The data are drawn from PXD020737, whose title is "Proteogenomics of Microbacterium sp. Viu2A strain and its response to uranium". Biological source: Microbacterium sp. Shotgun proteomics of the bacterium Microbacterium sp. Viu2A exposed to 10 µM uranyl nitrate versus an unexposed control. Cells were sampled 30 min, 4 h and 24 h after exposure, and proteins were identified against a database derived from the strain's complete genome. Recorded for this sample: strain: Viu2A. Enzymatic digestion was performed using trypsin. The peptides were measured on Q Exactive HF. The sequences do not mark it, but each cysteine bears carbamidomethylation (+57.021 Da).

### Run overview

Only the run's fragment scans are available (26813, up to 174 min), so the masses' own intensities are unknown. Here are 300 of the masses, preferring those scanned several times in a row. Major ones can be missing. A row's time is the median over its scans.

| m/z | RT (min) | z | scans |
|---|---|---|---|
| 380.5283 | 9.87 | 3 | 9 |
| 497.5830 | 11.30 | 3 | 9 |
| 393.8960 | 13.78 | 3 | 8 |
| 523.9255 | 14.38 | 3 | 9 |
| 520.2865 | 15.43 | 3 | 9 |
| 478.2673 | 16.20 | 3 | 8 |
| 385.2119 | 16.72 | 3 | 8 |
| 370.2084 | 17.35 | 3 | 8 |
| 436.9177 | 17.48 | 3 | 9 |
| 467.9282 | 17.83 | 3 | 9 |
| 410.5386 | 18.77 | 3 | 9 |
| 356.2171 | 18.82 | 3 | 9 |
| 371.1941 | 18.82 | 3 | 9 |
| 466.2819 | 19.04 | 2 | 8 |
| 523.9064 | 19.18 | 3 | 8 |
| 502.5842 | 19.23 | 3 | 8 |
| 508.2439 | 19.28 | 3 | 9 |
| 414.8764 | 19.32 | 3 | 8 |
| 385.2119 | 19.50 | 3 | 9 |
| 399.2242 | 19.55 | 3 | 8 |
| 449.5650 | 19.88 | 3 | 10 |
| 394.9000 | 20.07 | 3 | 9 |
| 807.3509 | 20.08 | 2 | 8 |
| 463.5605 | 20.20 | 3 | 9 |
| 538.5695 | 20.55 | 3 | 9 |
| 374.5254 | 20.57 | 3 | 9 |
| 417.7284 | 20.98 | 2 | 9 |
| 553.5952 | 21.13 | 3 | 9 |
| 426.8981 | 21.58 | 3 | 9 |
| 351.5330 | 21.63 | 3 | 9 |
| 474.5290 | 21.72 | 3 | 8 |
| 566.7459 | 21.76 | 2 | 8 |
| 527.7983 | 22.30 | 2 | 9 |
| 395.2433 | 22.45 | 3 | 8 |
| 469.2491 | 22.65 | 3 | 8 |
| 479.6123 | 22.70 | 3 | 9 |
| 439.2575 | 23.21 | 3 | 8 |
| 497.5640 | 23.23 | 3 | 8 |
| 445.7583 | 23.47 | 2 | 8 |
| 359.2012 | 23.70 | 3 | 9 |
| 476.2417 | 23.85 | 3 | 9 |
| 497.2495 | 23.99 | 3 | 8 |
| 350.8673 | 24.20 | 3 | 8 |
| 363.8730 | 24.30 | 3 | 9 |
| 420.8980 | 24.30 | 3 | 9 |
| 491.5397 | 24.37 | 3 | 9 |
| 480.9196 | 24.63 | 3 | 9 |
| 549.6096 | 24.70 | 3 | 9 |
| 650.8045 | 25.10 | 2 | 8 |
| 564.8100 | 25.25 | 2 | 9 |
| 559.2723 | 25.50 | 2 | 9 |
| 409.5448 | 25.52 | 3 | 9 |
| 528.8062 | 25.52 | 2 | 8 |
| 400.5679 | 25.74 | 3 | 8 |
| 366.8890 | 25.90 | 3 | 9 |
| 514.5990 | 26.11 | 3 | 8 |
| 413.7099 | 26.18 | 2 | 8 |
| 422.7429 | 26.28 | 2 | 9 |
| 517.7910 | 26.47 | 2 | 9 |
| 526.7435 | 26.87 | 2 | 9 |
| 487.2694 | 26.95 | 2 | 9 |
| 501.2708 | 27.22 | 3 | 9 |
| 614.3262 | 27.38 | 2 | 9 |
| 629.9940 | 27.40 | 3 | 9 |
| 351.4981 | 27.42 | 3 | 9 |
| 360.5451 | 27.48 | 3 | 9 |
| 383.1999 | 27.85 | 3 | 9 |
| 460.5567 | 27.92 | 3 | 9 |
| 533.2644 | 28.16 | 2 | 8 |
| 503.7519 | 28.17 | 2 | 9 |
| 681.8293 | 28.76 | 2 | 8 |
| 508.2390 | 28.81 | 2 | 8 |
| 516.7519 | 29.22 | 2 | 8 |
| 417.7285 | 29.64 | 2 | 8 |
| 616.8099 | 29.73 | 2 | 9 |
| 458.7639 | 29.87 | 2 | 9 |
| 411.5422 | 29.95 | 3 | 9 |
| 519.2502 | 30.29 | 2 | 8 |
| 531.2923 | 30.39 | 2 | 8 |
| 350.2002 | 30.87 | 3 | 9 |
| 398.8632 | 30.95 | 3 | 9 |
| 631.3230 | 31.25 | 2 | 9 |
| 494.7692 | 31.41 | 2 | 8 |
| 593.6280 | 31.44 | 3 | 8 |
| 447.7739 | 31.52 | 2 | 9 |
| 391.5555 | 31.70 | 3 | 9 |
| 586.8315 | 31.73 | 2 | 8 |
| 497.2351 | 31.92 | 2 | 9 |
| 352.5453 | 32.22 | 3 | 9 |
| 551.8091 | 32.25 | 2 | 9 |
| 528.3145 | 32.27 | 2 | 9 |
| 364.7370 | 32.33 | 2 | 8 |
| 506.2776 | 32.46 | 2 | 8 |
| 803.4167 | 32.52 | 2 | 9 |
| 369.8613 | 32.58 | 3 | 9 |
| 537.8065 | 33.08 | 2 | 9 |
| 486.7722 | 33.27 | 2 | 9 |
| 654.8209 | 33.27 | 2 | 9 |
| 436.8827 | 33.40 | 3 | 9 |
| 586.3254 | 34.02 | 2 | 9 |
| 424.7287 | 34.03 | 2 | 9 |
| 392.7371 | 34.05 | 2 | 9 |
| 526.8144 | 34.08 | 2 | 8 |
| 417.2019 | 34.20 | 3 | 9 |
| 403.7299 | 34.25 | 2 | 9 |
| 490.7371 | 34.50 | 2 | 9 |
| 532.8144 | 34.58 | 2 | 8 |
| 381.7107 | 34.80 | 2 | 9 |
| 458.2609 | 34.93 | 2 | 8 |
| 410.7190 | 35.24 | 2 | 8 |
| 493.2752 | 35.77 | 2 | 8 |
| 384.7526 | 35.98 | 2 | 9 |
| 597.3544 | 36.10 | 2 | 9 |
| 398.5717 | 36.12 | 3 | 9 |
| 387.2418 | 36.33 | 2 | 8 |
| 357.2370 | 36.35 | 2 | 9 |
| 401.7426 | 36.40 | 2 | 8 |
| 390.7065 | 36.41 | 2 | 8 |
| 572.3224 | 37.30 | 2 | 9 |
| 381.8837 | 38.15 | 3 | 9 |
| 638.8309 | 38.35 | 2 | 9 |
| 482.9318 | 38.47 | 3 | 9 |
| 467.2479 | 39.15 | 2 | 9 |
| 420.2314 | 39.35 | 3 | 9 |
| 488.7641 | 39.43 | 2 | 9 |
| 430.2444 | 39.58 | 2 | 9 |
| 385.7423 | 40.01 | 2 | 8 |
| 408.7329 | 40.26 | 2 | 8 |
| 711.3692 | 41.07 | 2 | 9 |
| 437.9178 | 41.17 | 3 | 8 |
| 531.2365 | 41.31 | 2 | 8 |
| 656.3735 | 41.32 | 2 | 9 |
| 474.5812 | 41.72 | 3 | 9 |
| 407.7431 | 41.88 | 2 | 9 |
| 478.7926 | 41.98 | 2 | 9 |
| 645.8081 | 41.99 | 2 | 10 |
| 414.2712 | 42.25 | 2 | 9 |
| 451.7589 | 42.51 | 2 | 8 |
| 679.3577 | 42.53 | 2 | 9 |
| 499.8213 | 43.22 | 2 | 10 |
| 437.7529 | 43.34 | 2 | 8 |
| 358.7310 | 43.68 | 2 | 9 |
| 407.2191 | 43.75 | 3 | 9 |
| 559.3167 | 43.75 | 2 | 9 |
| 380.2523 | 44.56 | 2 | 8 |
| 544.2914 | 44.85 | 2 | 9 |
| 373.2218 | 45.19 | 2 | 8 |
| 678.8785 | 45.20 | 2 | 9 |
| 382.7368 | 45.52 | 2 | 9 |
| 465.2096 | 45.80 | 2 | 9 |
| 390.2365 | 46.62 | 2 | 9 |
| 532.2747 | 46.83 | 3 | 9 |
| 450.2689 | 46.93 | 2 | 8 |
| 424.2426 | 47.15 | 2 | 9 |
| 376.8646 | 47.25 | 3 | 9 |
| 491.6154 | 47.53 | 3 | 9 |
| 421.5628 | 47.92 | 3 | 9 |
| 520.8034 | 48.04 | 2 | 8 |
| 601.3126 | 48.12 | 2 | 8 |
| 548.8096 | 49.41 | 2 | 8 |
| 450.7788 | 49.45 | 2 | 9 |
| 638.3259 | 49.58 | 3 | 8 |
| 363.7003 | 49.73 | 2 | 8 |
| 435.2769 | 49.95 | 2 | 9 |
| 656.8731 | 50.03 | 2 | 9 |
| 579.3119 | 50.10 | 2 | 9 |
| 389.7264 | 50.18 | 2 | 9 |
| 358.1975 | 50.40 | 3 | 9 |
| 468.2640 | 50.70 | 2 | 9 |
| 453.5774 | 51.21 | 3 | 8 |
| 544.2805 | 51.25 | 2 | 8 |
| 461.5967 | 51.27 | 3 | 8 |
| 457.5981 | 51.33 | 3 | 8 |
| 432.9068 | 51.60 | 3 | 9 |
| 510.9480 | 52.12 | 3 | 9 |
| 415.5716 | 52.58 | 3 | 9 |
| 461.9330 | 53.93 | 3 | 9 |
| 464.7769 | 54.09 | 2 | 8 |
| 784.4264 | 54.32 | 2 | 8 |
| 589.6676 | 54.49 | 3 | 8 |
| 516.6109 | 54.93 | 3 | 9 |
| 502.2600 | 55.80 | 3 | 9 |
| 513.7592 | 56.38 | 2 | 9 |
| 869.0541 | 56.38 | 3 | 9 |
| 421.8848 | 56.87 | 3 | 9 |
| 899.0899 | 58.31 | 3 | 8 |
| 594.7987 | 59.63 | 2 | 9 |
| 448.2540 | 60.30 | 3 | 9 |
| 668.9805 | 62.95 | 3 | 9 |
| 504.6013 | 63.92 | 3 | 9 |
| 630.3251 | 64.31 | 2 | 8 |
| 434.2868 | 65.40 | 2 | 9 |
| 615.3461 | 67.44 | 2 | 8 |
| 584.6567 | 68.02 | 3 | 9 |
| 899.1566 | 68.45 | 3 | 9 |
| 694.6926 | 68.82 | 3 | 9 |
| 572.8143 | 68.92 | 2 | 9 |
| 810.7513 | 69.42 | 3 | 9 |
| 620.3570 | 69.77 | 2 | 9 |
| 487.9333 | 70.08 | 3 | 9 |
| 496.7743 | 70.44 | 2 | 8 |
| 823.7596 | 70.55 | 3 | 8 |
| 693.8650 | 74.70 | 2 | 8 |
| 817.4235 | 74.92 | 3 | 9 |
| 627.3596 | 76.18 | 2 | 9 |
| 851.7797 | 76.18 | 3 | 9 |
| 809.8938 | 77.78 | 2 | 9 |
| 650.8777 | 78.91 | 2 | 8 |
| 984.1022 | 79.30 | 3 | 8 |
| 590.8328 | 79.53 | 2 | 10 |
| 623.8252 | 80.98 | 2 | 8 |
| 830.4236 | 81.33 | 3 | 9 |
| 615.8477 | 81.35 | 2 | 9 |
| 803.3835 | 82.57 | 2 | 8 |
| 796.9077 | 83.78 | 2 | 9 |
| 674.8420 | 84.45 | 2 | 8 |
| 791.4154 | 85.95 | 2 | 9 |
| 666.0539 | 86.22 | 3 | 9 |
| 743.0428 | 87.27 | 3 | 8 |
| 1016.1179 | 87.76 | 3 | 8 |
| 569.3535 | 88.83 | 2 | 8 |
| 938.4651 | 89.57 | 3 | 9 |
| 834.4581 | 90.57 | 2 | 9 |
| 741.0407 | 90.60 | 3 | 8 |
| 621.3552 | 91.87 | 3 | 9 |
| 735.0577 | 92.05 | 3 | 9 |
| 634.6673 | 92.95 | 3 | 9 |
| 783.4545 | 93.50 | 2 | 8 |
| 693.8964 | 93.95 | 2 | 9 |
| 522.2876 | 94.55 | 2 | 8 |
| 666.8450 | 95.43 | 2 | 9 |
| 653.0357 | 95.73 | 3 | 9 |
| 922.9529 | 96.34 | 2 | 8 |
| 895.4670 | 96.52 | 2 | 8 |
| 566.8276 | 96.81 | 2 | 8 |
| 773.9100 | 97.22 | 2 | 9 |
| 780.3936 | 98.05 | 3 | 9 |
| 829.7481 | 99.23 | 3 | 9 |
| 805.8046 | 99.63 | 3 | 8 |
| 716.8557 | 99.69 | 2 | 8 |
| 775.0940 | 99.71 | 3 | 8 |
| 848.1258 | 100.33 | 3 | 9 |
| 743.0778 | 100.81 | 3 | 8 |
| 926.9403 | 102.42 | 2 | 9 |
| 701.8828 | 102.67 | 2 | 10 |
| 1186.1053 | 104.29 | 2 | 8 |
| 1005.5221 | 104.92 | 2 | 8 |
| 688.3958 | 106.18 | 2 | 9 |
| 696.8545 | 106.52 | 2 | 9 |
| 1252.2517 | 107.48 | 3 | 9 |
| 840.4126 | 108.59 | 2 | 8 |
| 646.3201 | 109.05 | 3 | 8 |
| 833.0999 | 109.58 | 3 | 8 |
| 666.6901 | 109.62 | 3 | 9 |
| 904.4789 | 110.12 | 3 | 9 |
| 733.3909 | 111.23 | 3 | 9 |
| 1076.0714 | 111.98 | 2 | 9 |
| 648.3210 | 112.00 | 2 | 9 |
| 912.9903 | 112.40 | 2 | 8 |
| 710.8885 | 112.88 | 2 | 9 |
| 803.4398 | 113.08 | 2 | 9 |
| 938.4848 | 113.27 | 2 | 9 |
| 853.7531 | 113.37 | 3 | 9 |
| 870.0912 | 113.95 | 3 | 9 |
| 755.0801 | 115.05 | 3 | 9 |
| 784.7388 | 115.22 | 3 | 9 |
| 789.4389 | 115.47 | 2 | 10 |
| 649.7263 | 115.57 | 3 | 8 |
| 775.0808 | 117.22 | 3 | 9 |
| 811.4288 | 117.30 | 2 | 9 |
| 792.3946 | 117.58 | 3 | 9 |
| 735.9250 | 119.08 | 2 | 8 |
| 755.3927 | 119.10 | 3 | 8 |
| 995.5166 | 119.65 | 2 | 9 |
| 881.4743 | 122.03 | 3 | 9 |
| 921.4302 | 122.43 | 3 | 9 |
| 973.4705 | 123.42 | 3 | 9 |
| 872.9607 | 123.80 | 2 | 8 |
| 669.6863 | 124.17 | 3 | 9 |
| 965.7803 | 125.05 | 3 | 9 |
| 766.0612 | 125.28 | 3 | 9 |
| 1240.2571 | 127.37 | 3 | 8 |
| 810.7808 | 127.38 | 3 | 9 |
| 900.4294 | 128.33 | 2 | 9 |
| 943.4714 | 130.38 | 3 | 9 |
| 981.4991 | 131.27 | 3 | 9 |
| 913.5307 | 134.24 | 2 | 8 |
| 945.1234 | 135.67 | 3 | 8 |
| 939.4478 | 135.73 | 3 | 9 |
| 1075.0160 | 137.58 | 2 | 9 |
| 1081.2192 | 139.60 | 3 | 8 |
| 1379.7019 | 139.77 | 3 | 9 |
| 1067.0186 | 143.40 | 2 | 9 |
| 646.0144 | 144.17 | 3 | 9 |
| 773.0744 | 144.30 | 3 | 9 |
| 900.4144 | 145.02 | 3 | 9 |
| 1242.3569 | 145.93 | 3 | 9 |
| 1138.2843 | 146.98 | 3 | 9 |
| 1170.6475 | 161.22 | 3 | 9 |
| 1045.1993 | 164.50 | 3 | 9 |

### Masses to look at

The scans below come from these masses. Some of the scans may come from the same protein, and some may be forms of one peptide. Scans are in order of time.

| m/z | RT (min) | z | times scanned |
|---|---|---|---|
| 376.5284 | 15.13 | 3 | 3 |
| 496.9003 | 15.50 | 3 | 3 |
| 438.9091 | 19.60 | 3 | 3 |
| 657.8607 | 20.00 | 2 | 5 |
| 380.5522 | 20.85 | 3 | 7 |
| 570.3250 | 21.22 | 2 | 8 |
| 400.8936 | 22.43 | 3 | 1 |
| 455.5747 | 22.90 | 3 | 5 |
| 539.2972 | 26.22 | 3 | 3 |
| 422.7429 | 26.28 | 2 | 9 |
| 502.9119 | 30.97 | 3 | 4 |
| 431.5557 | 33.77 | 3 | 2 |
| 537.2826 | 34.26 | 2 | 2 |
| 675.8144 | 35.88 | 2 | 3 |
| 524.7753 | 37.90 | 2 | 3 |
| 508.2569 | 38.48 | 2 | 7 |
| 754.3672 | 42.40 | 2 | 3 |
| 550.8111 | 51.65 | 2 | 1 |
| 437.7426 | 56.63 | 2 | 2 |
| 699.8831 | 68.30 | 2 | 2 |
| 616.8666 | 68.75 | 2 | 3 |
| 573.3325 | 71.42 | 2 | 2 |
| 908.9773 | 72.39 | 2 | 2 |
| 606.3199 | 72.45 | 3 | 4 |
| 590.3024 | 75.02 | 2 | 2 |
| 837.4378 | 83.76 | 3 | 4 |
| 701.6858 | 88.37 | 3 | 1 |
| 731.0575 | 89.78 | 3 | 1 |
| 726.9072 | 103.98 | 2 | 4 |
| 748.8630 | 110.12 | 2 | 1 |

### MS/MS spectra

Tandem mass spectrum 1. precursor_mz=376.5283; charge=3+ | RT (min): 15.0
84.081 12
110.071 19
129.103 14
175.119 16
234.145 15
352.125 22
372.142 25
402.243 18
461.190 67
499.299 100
Likeliest peptide: HDHAPAPGGIR
Conf.: very likely
Close rivals: -
Ions assigned:
84.081 12 ?
110.071 19 Imm-H
129.103 14 ?
175.119 16 y1
234.145 15 ?
352.125 22 ?
372.142 25 b3-H2O
402.243 18 y4
461.190 67 b4
499.299 100 y5

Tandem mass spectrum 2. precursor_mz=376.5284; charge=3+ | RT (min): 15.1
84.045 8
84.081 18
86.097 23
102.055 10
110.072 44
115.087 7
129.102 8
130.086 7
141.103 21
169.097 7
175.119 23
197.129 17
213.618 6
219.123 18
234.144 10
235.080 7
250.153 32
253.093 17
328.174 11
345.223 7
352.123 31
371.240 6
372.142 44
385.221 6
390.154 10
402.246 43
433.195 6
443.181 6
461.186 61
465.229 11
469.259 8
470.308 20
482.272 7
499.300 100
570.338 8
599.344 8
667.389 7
The same precursor as scan 1 and at about the same time. Shared peaks include scan 1's b4, y1, y4 and y5.
Likeliest peptide: HDHAPAPGGIR
Conf.: near certain
Close rivals: -
Ions assigned:
84.045 8 ?
84.081 18 ?
86.097 23 Imm-L/I
102.055 10 ?
110.072 44 Imm-H
115.087 7 ?
129.102 8 ?
130.086 7 ?
141.103 21 internal AP-CO
169.097 7 internal AP
175.119 23 y1
197.129 17 ?
213.618 6 ?
219.123 18 ?
234.144 10 ?
235.080 7 b2-H2O
250.153 32 y5²⁺
253.093 17 b2
328.174 11 ?
345.223 7 y3
352.123 31 ?
371.240 6 ?
372.142 44 b3-H2O
385.221 6 y4-NH3
390.154 10 b3
402.246 43 y4
433.195 6 a4
443.181 6 b4-H2O
461.186 61 b4
465.229 11 ?
469.259 8 ?
470.308 20 ?
482.272 7 y5-NH3
499.300 100 y5
570.338 8 y6
599.344 8 ?
667.389 7 y7

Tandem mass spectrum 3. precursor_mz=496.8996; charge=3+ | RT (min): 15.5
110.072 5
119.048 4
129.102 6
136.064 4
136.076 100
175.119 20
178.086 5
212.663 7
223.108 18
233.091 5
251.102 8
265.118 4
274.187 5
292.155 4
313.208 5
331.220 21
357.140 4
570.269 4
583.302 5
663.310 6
Likeliest peptide: YSVEASGPDHDRR
Conf.: near certain
Close rivals: -
Ions assigned:
110.072 5 Imm-H
119.048 4 ?
129.102 6 ?
136.064 4 ?
136.076 100 Imm-Y
175.119 20 y1
178.086 5 ?
212.663 7 ?
223.108 18 a2
233.091 5 b2-H2O
251.102 8 b2
265.118 4 ?
274.187 5 ?
292.155 4 y4²⁺
313.208 5 y2-H2O
331.220 21 y2
357.140 4 internal SGPD
570.269 4 y10²⁺
583.302 5 y4
663.310 6 y12²⁺

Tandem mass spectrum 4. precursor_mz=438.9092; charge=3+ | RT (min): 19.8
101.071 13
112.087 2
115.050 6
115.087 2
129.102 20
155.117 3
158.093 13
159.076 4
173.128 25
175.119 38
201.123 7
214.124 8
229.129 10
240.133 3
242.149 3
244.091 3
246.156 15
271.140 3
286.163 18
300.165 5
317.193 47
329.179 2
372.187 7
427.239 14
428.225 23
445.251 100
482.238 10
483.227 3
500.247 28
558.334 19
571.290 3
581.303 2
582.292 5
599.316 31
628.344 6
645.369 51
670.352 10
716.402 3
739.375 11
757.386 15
Likeliest peptide: GGEKQVASIQAAR
Conf.: near certain
Close rivals: -
Ions assigned:
101.071 13 Imm-Q
112.087 2 Imm-R-NH3
115.050 6 b2
115.087 2 ?
129.102 20 ?
155.117 3 ?
158.093 13 y1-NH3
159.076 4 internal AS
173.128 25 internal SI-CO
175.119 38 y1
201.123 7 internal SI
214.124 8 ?
229.129 10 y2-NH3
240.133 3 ?
242.149 3 internal IQ
244.091 3 b3
246.156 15 y2
271.140 3 internal QAA
286.163 18 ?
300.165 5 b6²⁺
317.193 47 y3
329.179 2 internal SIQ
372.187 7 b4
427.239 14 y4-H2O
428.225 23 y4-NH3
445.251 100 y4
482.238 10 b5-H2O
483.227 3 ?
500.247 28 b5
558.334 19 y5
571.290 3 ?
581.303 2 b6-H2O
582.292 5 b6-NH3
599.316 31 b6
628.344 6 y6-NH3
645.369 51 y6
670.352 10 b7
716.402 3 y7
739.375 11 b8-H2O
757.386 15 b8

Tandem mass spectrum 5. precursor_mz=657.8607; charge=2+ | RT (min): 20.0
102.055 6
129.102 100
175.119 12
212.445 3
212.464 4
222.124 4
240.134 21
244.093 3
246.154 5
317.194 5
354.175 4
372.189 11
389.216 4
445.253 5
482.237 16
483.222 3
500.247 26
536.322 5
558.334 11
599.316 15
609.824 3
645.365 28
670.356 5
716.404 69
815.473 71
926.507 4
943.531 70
The same neutral mass as scan 4, at another charge and at about the same time. The peaks in common include scan 4's b7, y1, y2, y3, y4, y5, y6 and y7.
Likeliest peptide: GGEKQVASIQAAR
Conf.: near certain
Close rivals: -
Ions assigned:
102.055 6 Imm-E
129.102 100 ?
175.119 12 y1
212.445 3 ?
212.464 4 ?
222.124 4 ?
240.134 21 ?
244.093 3 b3
246.154 5 y2
317.194 5 y3
354.175 4 b4-H2O
372.189 11 b4
389.216 4 ?
445.253 5 y4
482.237 16 b5-H2O
483.222 3 b5-NH3
500.247 26 b5
536.322 5 y10²⁺
558.334 11 y5
599.316 15 b6
609.824 3 ?
645.365 28 y6
670.356 5 b7
716.404 69 y7
815.473 71 y8
926.507 4 y9-NH3
943.531 70 y9

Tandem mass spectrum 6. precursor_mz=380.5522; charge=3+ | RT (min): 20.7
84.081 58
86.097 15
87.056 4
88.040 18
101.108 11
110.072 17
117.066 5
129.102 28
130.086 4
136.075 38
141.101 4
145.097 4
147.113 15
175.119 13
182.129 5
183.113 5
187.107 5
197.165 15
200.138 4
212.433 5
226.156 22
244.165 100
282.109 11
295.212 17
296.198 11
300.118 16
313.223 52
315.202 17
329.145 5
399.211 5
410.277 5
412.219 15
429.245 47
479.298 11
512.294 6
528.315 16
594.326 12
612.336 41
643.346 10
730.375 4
Likeliest peptide: KALPSDVNAPK
Conf.: near certain
Close rivals: -
Ions assigned:
84.081 58 Imm-K-NH3
86.097 15 Imm-L/I
87.056 4 Imm-N
88.040 18 Imm-D
101.108 11 a1
110.072 17 ?
117.066 5 ?
129.102 28 y1-H2O
130.086 4 y1-NH3
136.075 38 ?
141.101 4 ?
145.097 4 ?
147.113 15 y1
175.119 13 ?
182.129 5 b2-H2O
183.113 5 b2-NH3
187.107 5 ?
197.165 15 ?
200.138 4 b2
212.433 5 ?
226.156 22 y2-H2O
244.165 100 y2
282.109 11 internal PSD-H2O
295.212 17 b3-H2O
296.198 11 b3-NH3
300.118 16 internal PSD
313.223 52 b3
315.202 17 y3
329.145 5 internal DVN
399.211 5 ?
410.277 5 b4
412.219 15 y4-NH3
429.245 47 y4
479.298 11 b5-H2O
512.294 6 ?
528.315 16 y5
594.326 12 b6-H2O
612.336 41 b6
643.346 10 y6
730.375 4 y7

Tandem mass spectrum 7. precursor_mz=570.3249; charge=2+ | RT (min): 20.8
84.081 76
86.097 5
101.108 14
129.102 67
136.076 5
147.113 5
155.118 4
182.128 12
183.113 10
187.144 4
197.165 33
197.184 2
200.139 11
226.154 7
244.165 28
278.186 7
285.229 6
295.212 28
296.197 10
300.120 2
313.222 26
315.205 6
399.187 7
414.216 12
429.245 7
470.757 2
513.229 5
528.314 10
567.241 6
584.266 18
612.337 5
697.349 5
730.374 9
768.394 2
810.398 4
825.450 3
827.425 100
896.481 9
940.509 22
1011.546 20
Same neutral mass as scan 6, in a different charge state and at about the same time. Recurring here: that scan's b3, b6, y1, y2, y3, y4, y5 and y7.
Likeliest peptide: KALPSDVNAPK
Conf.: near certain
Close rivals: -
Ions assigned:
84.081 76 Imm-K-NH3
86.097 5 Imm-L/I
101.108 14 a1
129.102 67 y1-H2O
136.076 5 ?
147.113 5 y1
155.118 4 ?
182.128 12 b2-H2O
183.113 10 b2-NH3
187.144 4 ?
197.165 33 ?
197.184 2 ?
200.139 11 b2
226.154 7 y2-H2O
244.165 28 y2
278.186 7 ?
285.229 6 a3
295.212 28 b3-H2O
296.197 10 b3-NH3
300.120 2 internal PSD
313.222 26 b3
315.205 6 y3
399.187 7 internal PSDV
414.216 12 y8²⁺
429.245 7 y4
470.757 2 y9²⁺
513.229 5 internal PSDVN
528.314 10 y5
567.241 6 ?
584.266 18 internal PSDVNA
612.337 5 b6
697.349 5 ?
730.374 9 y7
768.394 2 ?
810.398 4 y8-NH3
825.450 3 b8
827.425 100 y8
896.481 9 b9
940.509 22 y9
1011.546 20 y10

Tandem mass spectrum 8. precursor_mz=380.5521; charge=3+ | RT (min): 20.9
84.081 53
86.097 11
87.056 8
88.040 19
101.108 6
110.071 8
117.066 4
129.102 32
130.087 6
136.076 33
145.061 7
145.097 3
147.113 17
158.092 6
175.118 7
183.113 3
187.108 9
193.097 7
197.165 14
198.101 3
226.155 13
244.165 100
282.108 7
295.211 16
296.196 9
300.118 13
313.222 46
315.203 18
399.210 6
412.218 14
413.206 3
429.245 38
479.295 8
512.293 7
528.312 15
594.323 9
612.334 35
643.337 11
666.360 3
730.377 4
The same precursor as scan 6 and at about the same time. Recurring here: scan 6's b6, y1, y2, y3, y4, y5, y6 and y7.
Likeliest peptide: KALPSDVNAPK
Conf.: near certain
Close rivals: -
Ions assigned:
84.081 53 Imm-K-NH3
86.097 11 Imm-L/I
87.056 8 Imm-N
88.040 19 Imm-D
101.108 6 a1
110.071 8 ?
117.066 4 ?
129.102 32 y1-H2O
130.087 6 y1-NH3
136.076 33 ?
145.061 7 ?
145.097 3 ?
147.113 17 y1
158.092 6 ?
175.118 7 ?
183.113 3 b2-NH3
187.108 9 ?
193.097 7 ?
197.165 14 ?
198.101 3 ?
226.155 13 y2-H2O
244.165 100 y2
282.108 7 internal PSD-H2O
295.211 16 b3-H2O
296.196 9 b3-NH3
300.118 13 internal PSD
313.222 46 b3
315.203 18 y3
399.210 6 ?
412.218 14 y4-NH3
413.206 3 ?
429.245 38 y4
479.295 8 b5-H2O
512.293 7 ?
528.312 15 y5
594.323 9 b6-H2O
612.334 35 b6
643.337 11 y6
666.360 3 ?
730.377 4 y7

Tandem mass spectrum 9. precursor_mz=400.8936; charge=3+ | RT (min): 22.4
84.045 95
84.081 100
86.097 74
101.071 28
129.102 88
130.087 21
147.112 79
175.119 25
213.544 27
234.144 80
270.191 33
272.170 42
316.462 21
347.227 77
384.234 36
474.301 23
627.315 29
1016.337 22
Likeliest peptide: RLNQDQVLSK
Conf.: near certain
Close rivals: -
Ions assigned:
84.045 95 Imm-Q-NH3
84.081 100 Imm-K-NH3
86.097 74 Imm-L/I
101.071 28 Imm-Q
129.102 88 y1-H2O
130.087 21 y1-NH3
147.112 79 y1
175.119 25 ?
213.544 27 ?
234.144 80 y2
270.191 33 b2
272.170 42 ?
316.462 21 ?
347.227 77 y3
384.234 36 b3
474.301 23 ?
627.315 29 b5
1016.337 22 ?

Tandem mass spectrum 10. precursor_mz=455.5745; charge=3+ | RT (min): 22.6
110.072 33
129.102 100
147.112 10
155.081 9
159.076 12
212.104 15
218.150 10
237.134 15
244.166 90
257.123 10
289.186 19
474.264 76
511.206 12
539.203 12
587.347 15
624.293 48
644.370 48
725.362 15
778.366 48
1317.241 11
Likeliest peptide: IVHCGGPGLGQAAK
Conf.: near certain
Close rivals: -
Ions assigned:
110.072 33 Imm-H
129.102 100 y1-H2O
147.112 10 y1
155.081 9 internal GP
159.076 12 ?
212.104 15 internal GGP
218.150 10 y2
237.134 15 internal VH
244.166 90 ?
257.123 10 internal GQA
289.186 19 y3
474.264 76 y5
511.206 12 ?
539.203 12 ?
587.347 15 y6
624.293 48 b6
644.370 48 y7
725.362 15 ?
778.366 48 b8
1317.241 11 ?

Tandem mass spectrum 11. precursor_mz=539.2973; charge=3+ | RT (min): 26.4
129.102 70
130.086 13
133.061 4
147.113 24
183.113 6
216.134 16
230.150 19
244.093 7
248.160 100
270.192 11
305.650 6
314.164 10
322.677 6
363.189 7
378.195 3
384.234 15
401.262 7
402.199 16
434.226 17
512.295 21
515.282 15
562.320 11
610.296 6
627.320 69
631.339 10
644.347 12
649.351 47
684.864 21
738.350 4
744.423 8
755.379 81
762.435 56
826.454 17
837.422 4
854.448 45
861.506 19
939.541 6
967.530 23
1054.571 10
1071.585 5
Relative to scan 9, this peptide measures about 415.21 Da heavier. The peaks in common include scan 9's b2, b3, b5 and y1. Moved by the same mass: scan 9's y2 to 649.351 (y6 here), y3 to 762.435 (y7 here).
Likeliest peptide: RLNQDQVLSKADTK
Conf.: near certain
Close rivals: -
Ions assigned:
129.102 70 y1-H2O
130.086 13 y1-NH3
133.061 4 ?
147.113 24 y1
183.113 6 ?
216.134 16 internal SK
230.150 19 y2-H2O
244.093 7 internal QD
248.160 100 y2
270.192 11 b2
305.650 6 b5-NH3²⁺
314.164 10 b5²⁺
322.677 6 ?
363.189 7 y3
378.195 3 b6²⁺
384.234 15 b3
401.262 7 ?
402.199 16 internal SKAD
434.226 17 y4
512.295 21 b4
515.282 15 ?
562.320 11 y5
610.296 6 b5-NH3
627.320 69 b5
631.339 10 y6-H2O
644.347 12 ?
649.351 47 y6
684.864 21 b12²⁺
738.350 4 b6-NH3
744.423 8 y7-H2O
755.379 81 b6
762.435 56 y7
826.454 17 a7
837.422 4 b7-NH3
854.448 45 b7
861.506 19 y8
939.541 6 a8
967.530 23 b8
1054.571 10 b9
1071.585 5 ?

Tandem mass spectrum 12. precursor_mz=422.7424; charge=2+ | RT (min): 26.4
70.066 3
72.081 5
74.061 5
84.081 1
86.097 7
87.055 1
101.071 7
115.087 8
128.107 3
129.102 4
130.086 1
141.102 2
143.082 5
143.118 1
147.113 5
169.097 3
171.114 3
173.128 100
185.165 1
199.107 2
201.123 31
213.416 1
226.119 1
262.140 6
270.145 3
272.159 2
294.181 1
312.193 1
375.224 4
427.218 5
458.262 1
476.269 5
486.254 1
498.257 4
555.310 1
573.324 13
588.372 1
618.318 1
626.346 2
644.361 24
Likeliest peptide: TVAPTLDK
Conf.: near certain
Close rivals: -
Ions assigned:
70.066 3 Imm-P
72.081 5 Imm-V
74.061 5 a1
84.081 1 Imm-K-NH3
86.097 7 Imm-L/I
87.055 1 ?
101.071 7 ?
115.087 8 ?
128.107 3 ?
129.102 4 y1-H2O
130.086 1 y1-NH3
141.102 2 internal AP-CO
143.082 5 ?
143.118 1 internal VA-CO
147.113 5 y1
169.097 3 internal AP
171.114 3 internal VA
173.128 100 a2
185.165 1 ?
199.107 2 internal PT
201.123 31 b2
213.416 1 ?
226.119 1 ?
262.140 6 y2
270.145 3 internal APT
272.159 2 b3
294.181 1 internal PTL-H2O
312.193 1 internal PTL
375.224 4 y3
427.218 5 internal PTLD
458.262 1 y4-H2O
476.269 5 y4
486.254 1 ?
498.257 4 ?
555.310 1 y5-H2O
573.324 13 y5
588.372 1 ?
618.318 1 ?
626.346 2 y6-H2O
644.361 24 y6

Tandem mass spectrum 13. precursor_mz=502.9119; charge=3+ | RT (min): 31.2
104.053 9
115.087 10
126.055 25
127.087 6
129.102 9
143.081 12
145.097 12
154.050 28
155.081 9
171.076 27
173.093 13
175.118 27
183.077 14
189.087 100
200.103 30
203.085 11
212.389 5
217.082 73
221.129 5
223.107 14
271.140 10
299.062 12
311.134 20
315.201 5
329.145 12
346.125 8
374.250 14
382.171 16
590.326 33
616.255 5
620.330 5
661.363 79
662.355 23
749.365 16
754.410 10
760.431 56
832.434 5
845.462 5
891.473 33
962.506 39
Likeliest peptide: SEEAQAMVASEAKR
Conf.: near certain
Close rivals: -
Ions assigned:
104.053 9 Imm-M
115.087 10 ?
126.055 25 ?
127.087 6 ?
129.102 9 ?
143.081 12 ?
145.097 12 ?
154.050 28 ?
155.081 9 ?
171.076 27 ?
173.093 13 ?
175.118 27 y1
183.077 14 ?
189.087 100 a2
200.103 30 internal AQ
203.085 11 internal AM
212.389 5 ?
217.082 73 b2
221.129 5 ?
223.107 14 ?
271.140 10 internal AQA
299.062 12 ?
311.134 20 internal EAQ-H2O
315.201 5 ?
329.145 12 internal EAQ
346.125 8 b3
374.250 14 y3
382.171 16 ?
590.326 33 y5
616.255 5 b6
620.330 5 ?
661.363 79 y6
662.355 23 ?
749.365 16 ?
754.410 10 ?
760.431 56 y7
832.434 5 ?
845.462 5 ?
891.473 33 y8
962.506 39 y9

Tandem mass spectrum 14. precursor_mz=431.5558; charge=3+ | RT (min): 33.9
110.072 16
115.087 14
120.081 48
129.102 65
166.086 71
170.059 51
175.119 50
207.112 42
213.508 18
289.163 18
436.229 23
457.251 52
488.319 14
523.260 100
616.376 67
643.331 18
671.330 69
Likeliest peptide: MRPTQGVSFGGR
Conf.: very likely
Close rivals: -
Ions assigned:
110.072 16 ?
115.087 14 ?
120.081 48 Imm-F
129.102 65 ?
166.086 71 ?
170.059 51 ?
175.119 50 y1
207.112 42 ?
213.508 18 ?
289.163 18 y3
436.229 23 y4
457.251 52 ?
488.319 14 ?
523.260 100 y5
616.376 67 ?
643.331 18 a6
671.330 69 b6

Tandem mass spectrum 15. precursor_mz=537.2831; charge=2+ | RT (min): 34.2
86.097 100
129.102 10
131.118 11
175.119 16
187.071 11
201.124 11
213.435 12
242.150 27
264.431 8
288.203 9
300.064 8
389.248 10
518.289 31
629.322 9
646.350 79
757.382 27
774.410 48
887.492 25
Likeliest peptide: ADLQQETLR
Conf.: near certain
Close rivals: -
Ions assigned:
86.097 100 Imm-L/I
129.102 10 ?
131.118 11 ?
175.119 16 y1
187.071 11 b2
201.124 11 ?
213.435 12 ?
242.150 27 internal LQ
264.431 8 ?
288.203 9 y2
300.064 8 ?
389.248 10 y3
518.289 31 y4
629.322 9 y5-NH3
646.350 79 y5
757.382 27 y6-NH3
774.410 48 y6
887.492 25 y7

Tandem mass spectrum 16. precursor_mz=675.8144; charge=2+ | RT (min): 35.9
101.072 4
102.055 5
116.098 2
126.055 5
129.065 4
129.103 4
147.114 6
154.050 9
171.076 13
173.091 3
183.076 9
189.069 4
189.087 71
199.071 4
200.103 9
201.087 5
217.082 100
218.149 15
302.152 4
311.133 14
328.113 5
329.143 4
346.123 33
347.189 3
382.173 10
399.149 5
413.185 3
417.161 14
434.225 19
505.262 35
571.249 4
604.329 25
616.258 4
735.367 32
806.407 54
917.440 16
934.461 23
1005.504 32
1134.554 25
Relative to scan 13, the neutral mass is about 156.10 Da lighter. Shared peaks include scan 13's b2, b3 and b6. Shifted by that mass: scan 13's y3 to 218.149 (y2 here), y5 to 434.225 (y4 here), y6 to 505.262 (y5 here), y7 to 604.329 (y6 here), y8 to 735.367 (y7 here).
Likeliest peptide: SEEAQAMVASEAK
Conf.: near certain
Close rivals: -
Ions assigned:
101.072 4 Imm-Q
102.055 5 Imm-E
116.098 2 ?
126.055 5 ?
129.065 4 ?
129.103 4 y1-H2O
147.114 6 y1
154.050 9 ?
171.076 13 ?
173.091 3 internal EA-CO
183.076 9 internal EA-H2O
189.069 4 ?
189.087 71 a2
199.071 4 b2-H2O
200.103 9 internal AQ
201.087 5 internal EA
217.082 100 b2
218.149 15 y2
302.152 4 internal AMV
311.133 14 internal EAQ-H2O
328.113 5 b3-H2O
329.143 4 internal EAQ
346.123 33 b3
347.189 3 y3
382.173 10 ?
399.149 5 b4-H2O
413.185 3 ?
417.161 14 b4
434.225 19 y4
505.262 35 y5
571.249 4 ?
604.329 25 y6
616.258 4 b6
735.367 32 y7
806.407 54 y8
917.440 16 y9-NH3
934.461 23 y9
1005.504 32 y10
1134.554 25 y11

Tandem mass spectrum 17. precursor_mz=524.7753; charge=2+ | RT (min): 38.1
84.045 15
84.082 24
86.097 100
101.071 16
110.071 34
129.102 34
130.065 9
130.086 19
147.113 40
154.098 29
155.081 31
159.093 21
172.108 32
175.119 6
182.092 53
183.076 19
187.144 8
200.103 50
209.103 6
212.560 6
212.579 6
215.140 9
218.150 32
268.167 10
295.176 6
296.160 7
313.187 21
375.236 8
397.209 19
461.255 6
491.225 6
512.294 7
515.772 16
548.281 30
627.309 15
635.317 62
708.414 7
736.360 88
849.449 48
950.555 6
Likeliest peptide: QAITSSGWAK
Conf.: near certain
Close rivals: -
Ions assigned:
84.045 15 Imm-Q-NH3
84.082 24 Imm-K-NH3
86.097 100 Imm-L/I
101.071 16 a1
110.071 34 ?
129.102 34 y1-H2O
130.065 9 ?
130.086 19 y1-NH3
147.113 40 y1
154.098 29 ?
155.081 31 ?
159.093 21 Imm-W
172.108 32 a2
175.119 6 ?
182.092 53 b2-H2O
183.076 19 b2-NH3
187.144 8 internal IT-CO
200.103 50 b2
209.103 6 ?
212.560 6 ?
212.579 6 ?
215.140 9 internal IT
218.150 32 y2
268.167 10 ?
295.176 6 b3-H2O
296.160 7 b3-NH3
313.187 21 b3
375.236 8 ?
397.209 19 b4-NH3
461.255 6 y4
491.225 6 ?
512.294 7 ?
515.772 16 precursor-H2O²⁺
548.281 30 y5
627.309 15 b7-H2O
635.317 62 y6
708.414 7 ?
736.360 88 y7
849.449 48 y8
950.555 6 ?

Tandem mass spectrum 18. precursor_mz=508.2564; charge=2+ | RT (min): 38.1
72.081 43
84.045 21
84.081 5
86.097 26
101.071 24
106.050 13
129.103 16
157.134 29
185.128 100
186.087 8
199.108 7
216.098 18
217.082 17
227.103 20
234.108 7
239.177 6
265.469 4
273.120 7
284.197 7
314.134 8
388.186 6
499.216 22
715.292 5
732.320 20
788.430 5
Likeliest peptide: IAVPESGQQS
Conf.: very likely
Close rivals: -
Ions assigned:
72.081 43 Imm-V
84.045 21 Imm-E-H2O
84.081 5 ?
86.097 26 Imm-L/I
101.071 24 Imm-Q
106.050 13 y1
129.103 16 ?
157.134 29 a2
185.128 100 b2
186.087 8 internal GQ
199.108 7 internal PE-CO
216.098 18 y2-H2O
217.082 17 y2-NH3
227.103 20 internal PE
234.108 7 y2
239.177 6 ?
265.469 4 ?
273.120 7 internal SGQ
284.197 7 b3
314.134 8 internal PES
388.186 6 ?
499.216 22 internal PESGQ
715.292 5 y7-NH3
732.320 20 y7
788.430 5 ?

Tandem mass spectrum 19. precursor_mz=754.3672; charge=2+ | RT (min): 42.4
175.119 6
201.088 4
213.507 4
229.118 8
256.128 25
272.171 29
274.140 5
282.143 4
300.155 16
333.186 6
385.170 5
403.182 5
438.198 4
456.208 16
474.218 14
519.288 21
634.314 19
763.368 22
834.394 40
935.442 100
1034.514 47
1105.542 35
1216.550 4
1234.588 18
Likeliest peptide: SSVEAVTAEDSVSAR
Conf.: near certain
Close rivals: -
Ions assigned:
175.119 6 y1
201.088 4 internal EA
213.507 4 ?
229.118 8 internal VE
256.128 25 b3-H2O
272.171 29 ?
274.140 5 b3
282.143 4 internal VEA-H2O
300.155 16 internal VEA
333.186 6 y3
385.170 5 b4-H2O
403.182 5 b4
438.198 4 ?
456.208 16 b5-H2O
474.218 14 b5
519.288 21 y5
634.314 19 y6
763.368 22 ?
834.394 40 y8
935.442 100 y9
1034.514 47 y10
1105.542 35 y11
1216.550 4 ?
1234.588 18 y12

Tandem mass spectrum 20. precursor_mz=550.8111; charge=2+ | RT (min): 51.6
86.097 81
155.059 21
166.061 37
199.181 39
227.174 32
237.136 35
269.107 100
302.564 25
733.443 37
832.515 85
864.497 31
Likeliest peptide: MHVLSVSSLK
Conf.: toss-up
Close rivals: -
Ions assigned:
86.097 81 Imm-L/I
155.059 21 ?
166.061 37 ?
199.181 39 ?
227.174 32 ?
237.136 35 internal HV
269.107 100 b2
302.564 25 ?
733.443 37 y7
832.515 85 y8
864.497 31 ?

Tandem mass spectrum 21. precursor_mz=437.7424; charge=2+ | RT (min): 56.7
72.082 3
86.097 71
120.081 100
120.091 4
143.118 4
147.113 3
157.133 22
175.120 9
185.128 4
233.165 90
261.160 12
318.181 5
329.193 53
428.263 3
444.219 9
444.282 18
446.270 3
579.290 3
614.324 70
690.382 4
Likeliest peptide: FIGIDGPR
Conf.: near certain
Close rivals: -
Ions assigned:
72.082 3 ?
86.097 71 Imm-L/I
120.081 100 Imm-F
120.091 4 ?
143.118 4 ?
147.113 3 ?
157.133 22 ?
175.120 9 y1
185.128 4 ?
233.165 90 a2
261.160 12 b2
318.181 5 b3
329.193 53 y3
428.263 3 ?
444.219 9 y4
444.282 18 ?
446.270 3 ?
579.290 3 ?
614.324 70 y6
690.382 4 ?

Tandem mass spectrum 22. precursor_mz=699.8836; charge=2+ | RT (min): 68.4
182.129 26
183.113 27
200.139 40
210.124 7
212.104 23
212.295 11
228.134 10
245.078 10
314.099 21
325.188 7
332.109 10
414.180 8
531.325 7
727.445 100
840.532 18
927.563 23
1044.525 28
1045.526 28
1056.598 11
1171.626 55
Likeliest peptide: QVDESLPVVVTGR
Conf.: near certain
Close rivals: -
Ions assigned:
182.129 26 ?
183.113 27 ?
200.139 40 a2
210.124 7 b2-H2O
212.104 23 ?
212.295 11 ?
228.134 10 b2
245.078 10 internal DE
314.099 21 internal DES-H2O
325.188 7 ?
332.109 10 internal DES
414.180 8 ?
531.325 7 y5
727.445 100 y7
840.532 18 y8
927.563 23 y9
1044.525 28 ?
1045.526 28 ?
1056.598 11 y10
1171.626 55 y11

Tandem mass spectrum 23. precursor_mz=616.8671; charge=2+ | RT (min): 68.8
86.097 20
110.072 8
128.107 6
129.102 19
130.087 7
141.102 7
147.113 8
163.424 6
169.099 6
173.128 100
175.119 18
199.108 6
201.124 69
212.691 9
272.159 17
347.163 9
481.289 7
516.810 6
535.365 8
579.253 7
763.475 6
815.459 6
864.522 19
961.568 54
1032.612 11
Relative to scan 12, this peptide measures about 388.25 Da heavier. The peaks in common include scan 12's b2, b3 and y1. Moved by the same mass: that scan's y3 to 763.475 (y6 here), y4 to 864.522 (y7 here), y5 to 961.568 (y8 here), y6 to 1032.612 (y9 here).
Likeliest peptide: TVAPTLDKFLK
Conf.: near certain
Close rivals: -
Ions assigned:
86.097 20 Imm-L/I
110.072 8 ?
128.107 6 ?
129.102 19 y1-H2O
130.087 7 y1-NH3
141.102 7 internal AP-CO
147.113 8 y1
163.424 6 ?
169.099 6 internal AP
173.128 100 a2
175.119 18 ?
199.108 6 internal PT
201.124 69 b2
212.691 9 ?
272.159 17 b3
347.163 9 ?
481.289 7 y8²⁺
516.810 6 y9²⁺
535.365 8 y4
579.253 7 ?
763.475 6 y6
815.459 6 ?
864.522 19 y7
961.568 54 y8
1032.612 11 y9

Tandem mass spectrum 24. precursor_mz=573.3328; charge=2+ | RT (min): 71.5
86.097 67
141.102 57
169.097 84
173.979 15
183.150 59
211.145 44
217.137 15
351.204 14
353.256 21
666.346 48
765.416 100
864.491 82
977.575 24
Likeliest peptide: APLVVVSEGFK
Conf.: near certain
Close rivals: -
Ions assigned:
86.097 67 Imm-L/I
141.102 57 a2
169.097 84 b2
173.979 15 ?
183.150 59 internal PL-CO
211.145 44 internal PL
217.137 15 ?
351.204 14 y3
353.256 21 ?
666.346 48 y6
765.416 100 y7
864.491 82 y8
977.575 24 y9

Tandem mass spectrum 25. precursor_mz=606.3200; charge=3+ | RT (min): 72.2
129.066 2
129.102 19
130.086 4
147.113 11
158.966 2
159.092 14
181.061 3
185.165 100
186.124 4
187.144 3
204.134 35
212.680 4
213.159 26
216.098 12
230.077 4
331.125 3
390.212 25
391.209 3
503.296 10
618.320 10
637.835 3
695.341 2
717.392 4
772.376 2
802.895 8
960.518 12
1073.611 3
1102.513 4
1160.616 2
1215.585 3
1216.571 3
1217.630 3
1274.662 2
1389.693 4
Likeliest peptide: VITNDGGSIDKVDIWGK
Conf.: near certain
Close rivals: -
Ions assigned:
129.066 2 ?
129.102 19 y1-H2O
130.086 4 y1-NH3
147.113 11 y1
158.966 2 ?
159.092 14 Imm-W
181.061 3 ?
185.165 100 a2
186.124 4 y2-H2O
187.144 3 ?
204.134 35 y2
212.680 4 ?
213.159 26 b2
216.098 12 internal TN
230.077 4 internal ND
331.125 3 internal TND
390.212 25 y3
391.209 3 ?
503.296 10 y4
618.320 10 y5
637.835 3 y12²⁺
695.341 2 y13²⁺
717.392 4 y6
772.376 2 ?
802.895 8 y15²⁺
960.518 12 y8
1073.611 3 y9
1102.513 4 ?
1160.616 2 y10
1215.585 3 ?
1216.571 3 ?
1217.630 3 y11
1274.662 2 y12
1389.693 4 y13

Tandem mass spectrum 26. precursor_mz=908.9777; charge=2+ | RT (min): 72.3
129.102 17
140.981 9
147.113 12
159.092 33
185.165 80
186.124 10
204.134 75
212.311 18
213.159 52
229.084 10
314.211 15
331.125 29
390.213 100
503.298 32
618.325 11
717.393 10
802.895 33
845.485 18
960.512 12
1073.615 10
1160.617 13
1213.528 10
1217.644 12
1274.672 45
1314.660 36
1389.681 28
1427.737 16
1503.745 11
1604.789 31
Same neutral mass as scan 25, in a different charge state and at about the same time. Recurring here: scan 25's y5, y6, y8, y10, y11, y12, y13 and y15²⁺.
Likeliest peptide: VITNDGGSIDKVDIWGK
Conf.: near certain
Close rivals: -
Ions assigned:
129.102 17 y1-H2O
140.981 9 ?
147.113 12 y1
159.092 33 Imm-W
185.165 80 a2
186.124 10 y2-H2O
204.134 75 y2
212.311 18 ?
213.159 52 b2
229.084 10 ?
314.211 15 b3
331.125 29 internal TND
390.213 100 y3
503.298 32 y4
618.325 11 y5
717.393 10 y6
802.895 33 y15²⁺
845.485 18 y7
960.512 12 y8
1073.615 10 ?
1160.617 13 y10
1213.528 10 ?
1217.644 12 y11
1274.672 45 y12
1314.660 36 b13
1389.681 28 y13
1427.737 16 b14
1503.745 11 y14
1604.789 31 y15

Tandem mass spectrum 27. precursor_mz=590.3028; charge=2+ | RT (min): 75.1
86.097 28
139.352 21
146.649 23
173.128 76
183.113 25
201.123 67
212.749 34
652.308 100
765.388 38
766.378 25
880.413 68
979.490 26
Likeliest peptide: VTVDLGSFEGR
Conf.: very likely
Close rivals: -
Ions assigned:
86.097 28 Imm-L/I
139.352 21 ?
146.649 23 ?
173.128 76 a2
183.113 25 b2-H2O
201.123 67 b2
212.749 34 ?
652.308 100 y6
765.388 38 y7
766.378 25 ?
880.413 68 y8
979.490 26 y9

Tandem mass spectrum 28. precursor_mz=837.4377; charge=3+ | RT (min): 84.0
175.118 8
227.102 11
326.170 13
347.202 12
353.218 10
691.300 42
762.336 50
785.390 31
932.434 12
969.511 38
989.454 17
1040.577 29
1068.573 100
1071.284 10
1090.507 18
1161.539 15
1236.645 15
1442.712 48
Likeliest peptide: RGDLNSAAIAVPAIATGGIAGGDDATR
Conf.: very likely
Close rivals: -
Ions assigned:
175.118 8 y1
227.102 11 ?
326.170 13 ?
347.202 12 y3
353.218 10 internal PAIA
691.300 42 y7
762.336 50 y8
785.390 31 b8
932.434 12 y10
969.511 38 b10
989.454 17 y11
1040.577 29 a11
1068.573 100 b11
1071.284 10 ?
1090.507 18 y12
1161.539 15 y13
1236.645 15 b13
1442.712 48 y16

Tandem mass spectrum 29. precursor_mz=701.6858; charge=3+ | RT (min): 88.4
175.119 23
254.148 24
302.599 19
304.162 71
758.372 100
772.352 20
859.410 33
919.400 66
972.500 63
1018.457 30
Likeliest peptide: THQYELM(ox)VILTPEIDER
Conf.: near certain
Close rivals: -
Ions assigned:
175.119 23 y1
254.148 24 ?
302.599 19 ?
304.162 71 y2
758.372 100 y6
772.352 20 b6
859.410 33 y7
919.400 66 b7
972.500 63 y8
1018.457 30 b8

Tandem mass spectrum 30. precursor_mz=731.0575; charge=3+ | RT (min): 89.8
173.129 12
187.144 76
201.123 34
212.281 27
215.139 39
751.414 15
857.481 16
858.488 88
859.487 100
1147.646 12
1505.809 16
Likeliest peptide: TIADIATPDDKTVVFTLSQR
Conf.: toss-up
Close rivals: -
Ions assigned:
173.129 12 ?
187.144 76 a2
201.123 34 ?
212.281 27 ?
215.139 39 b2
751.414 15 y6
857.481 16 ?
858.488 88 ?
859.487 100 ?
1147.646 12 ?
1505.809 16 y13

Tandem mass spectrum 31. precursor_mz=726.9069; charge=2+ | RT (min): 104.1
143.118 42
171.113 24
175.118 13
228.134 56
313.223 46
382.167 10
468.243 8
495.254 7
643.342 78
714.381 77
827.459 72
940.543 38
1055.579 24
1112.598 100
Likeliest peptide: LGGIGDLLAPEIER
Conf.: near certain
Close rivals: -
Ions assigned:
143.118 42 a2
171.113 24 b2
175.118 13 y1
228.134 56 b3
313.223 46 ?
382.167 10 ?
468.243 8 ?
495.254 7 b6-H2O
643.342 78 y5
714.381 77 y6
827.459 72 y7
940.543 38 y8
1055.579 24 y9
1112.598 100 y10

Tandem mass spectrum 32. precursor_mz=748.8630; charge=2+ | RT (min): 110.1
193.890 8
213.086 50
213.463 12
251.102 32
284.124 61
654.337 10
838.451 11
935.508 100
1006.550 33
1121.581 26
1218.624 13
Likeliest peptide: DYPDAPALQFFGR
Conf.: near certain
Close rivals: -
Ions assigned:
193.890 8 ?
213.086 50 internal PD
213.463 12 ?
251.102 32 a2
284.124 61 internal PDA
654.337 10 y5
838.451 11 y7
935.508 100 y8
1006.550 33 y9
1121.581 26 y10
1218.624 13 y11

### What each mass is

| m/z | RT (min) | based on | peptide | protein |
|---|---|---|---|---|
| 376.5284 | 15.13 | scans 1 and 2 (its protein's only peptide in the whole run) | HDHAPAPGGIR | Cation transporter (A0A4Y4B8R7) (rests on one peptide) |
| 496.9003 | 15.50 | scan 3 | YSVEASGPDHDRR | rnc |
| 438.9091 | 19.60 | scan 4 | GGEKQVASIQAAR | rplI |
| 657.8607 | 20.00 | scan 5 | GGEKQVASIQAAR | rplI |
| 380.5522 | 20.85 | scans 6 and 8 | KALPSDVNAPK | rplT |
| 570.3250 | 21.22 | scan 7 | KALPSDVNAPK | rplT |
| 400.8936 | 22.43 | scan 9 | RLNQDQVLSK | rpmI |
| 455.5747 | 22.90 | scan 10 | IVHCGGPGLGQAAK | mmsB |
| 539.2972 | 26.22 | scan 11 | RLNQDQVLSKADTK | rpmI |
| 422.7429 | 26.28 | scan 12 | TVAPTLDK | rpsF |
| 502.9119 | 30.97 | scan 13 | SEEAQAMVASEAKR | rpsF |
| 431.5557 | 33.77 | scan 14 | MRPTQGVSFGGR | non-specific serine/threonine protein kinase (A0AAJ6AND4) |
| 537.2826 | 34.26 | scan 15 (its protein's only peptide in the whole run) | ADLQQETLR | ATP-binding cassette domain-containing protein (A0ACD4B6D3) (rests on one peptide) |
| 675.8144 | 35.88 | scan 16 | SEEAQAMVASEAK | rpsF |
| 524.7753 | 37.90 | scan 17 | QAITSSGWAK | ParA family protein (A0ACD4BA50) |
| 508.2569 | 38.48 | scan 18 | IAVPESGQQS | ParA family protein (A0ACD4BA50) |
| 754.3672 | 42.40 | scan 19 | SSVEAVTAEDSVSAR | ABC transporter substrate-binding protein (A0AAJ5VBA7) |
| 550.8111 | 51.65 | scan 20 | MHVLSVSSLK (uncertain) | ParA family protein (A0ACD4BA50), if the peptide is right |
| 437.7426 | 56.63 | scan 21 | FIGIDGPR | DUF3710 domain-containing protein (A0AAD3X549) |
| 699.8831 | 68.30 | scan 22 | QVDESLPVVVTGR | histidine kinase (A0AAD3X433) |
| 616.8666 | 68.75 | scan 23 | TVAPTLDKFLK | rpsF |
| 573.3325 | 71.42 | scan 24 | APLVVVSEGFK | 6-phosphofructokinase (A0ACD4B289) |
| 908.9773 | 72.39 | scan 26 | VITNDGGSIDKVDIWGK | rpsF |
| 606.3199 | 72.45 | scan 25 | VITNDGGSIDKVDIWGK | rpsF |
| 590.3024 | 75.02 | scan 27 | VTVDLGSFEGR | ATP-binding protein (A0A4Y4B4Z1) |
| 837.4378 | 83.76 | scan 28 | RGDLNSAAIAVPAIATGGIAGGDDATR | non-specific serine/threonine protein kinase (A0AAJ6AND4) |
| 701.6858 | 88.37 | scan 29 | THQYELM(ox)VILTPEIDER | rpsF |
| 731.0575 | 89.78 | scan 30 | TIADIATPDDKTVVFTLSQR (uncertain) | ABC transporter substrate-binding protein (A0AAJ5VBA7), if the peptide is right |
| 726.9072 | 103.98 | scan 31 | LGGIGDLLAPEIER | 6-phosphofructokinase (A0ACD4B289) |
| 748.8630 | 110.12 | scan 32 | DYPDAPALQFFGR | AMP-binding protein (A0AAD3X6T0) |

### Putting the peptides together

- Scans 9 and 11: 2 peptides of 50S ribosomal protein L35 (rpmI, A0ACD4BA93, Microbacterium maritypicum). These scans cover residues 43-56 of its 64 residues.
- Scans 12, 13, 16, 23, 25, 26 and 29: 6 peptides of 30S ribosomal protein S6 (rpsF, A0ACD4B662, Microbacterium maritypicum). These scans cover residues 2-46 and 94-107 of its 122 residues.
- Scans 14 and 28: 2 peptides of non-specific serine/threonine protein kinase (PWF71_00155, A0AAJ6AND4, Microbacterium maritypicum). These scans cover residues 1-12 and 271-297 of its 577 residues.
- Scans 17 and 18: 2 peptides of ParA family protein (NMQ05_07075, A0ACD4BA50, Microbacterium maritypicum). These scans cover residues 72-81 and 261-270 of its 270 residues. Scan 20 may belong here too.
- Scans 24 and 31: 2 peptides of 6-phosphofructokinase (NMQ05_10515, A0ACD4B289, Microbacterium maritypicum). These scans cover residues 215-225 and 246-259 of its 342 residues.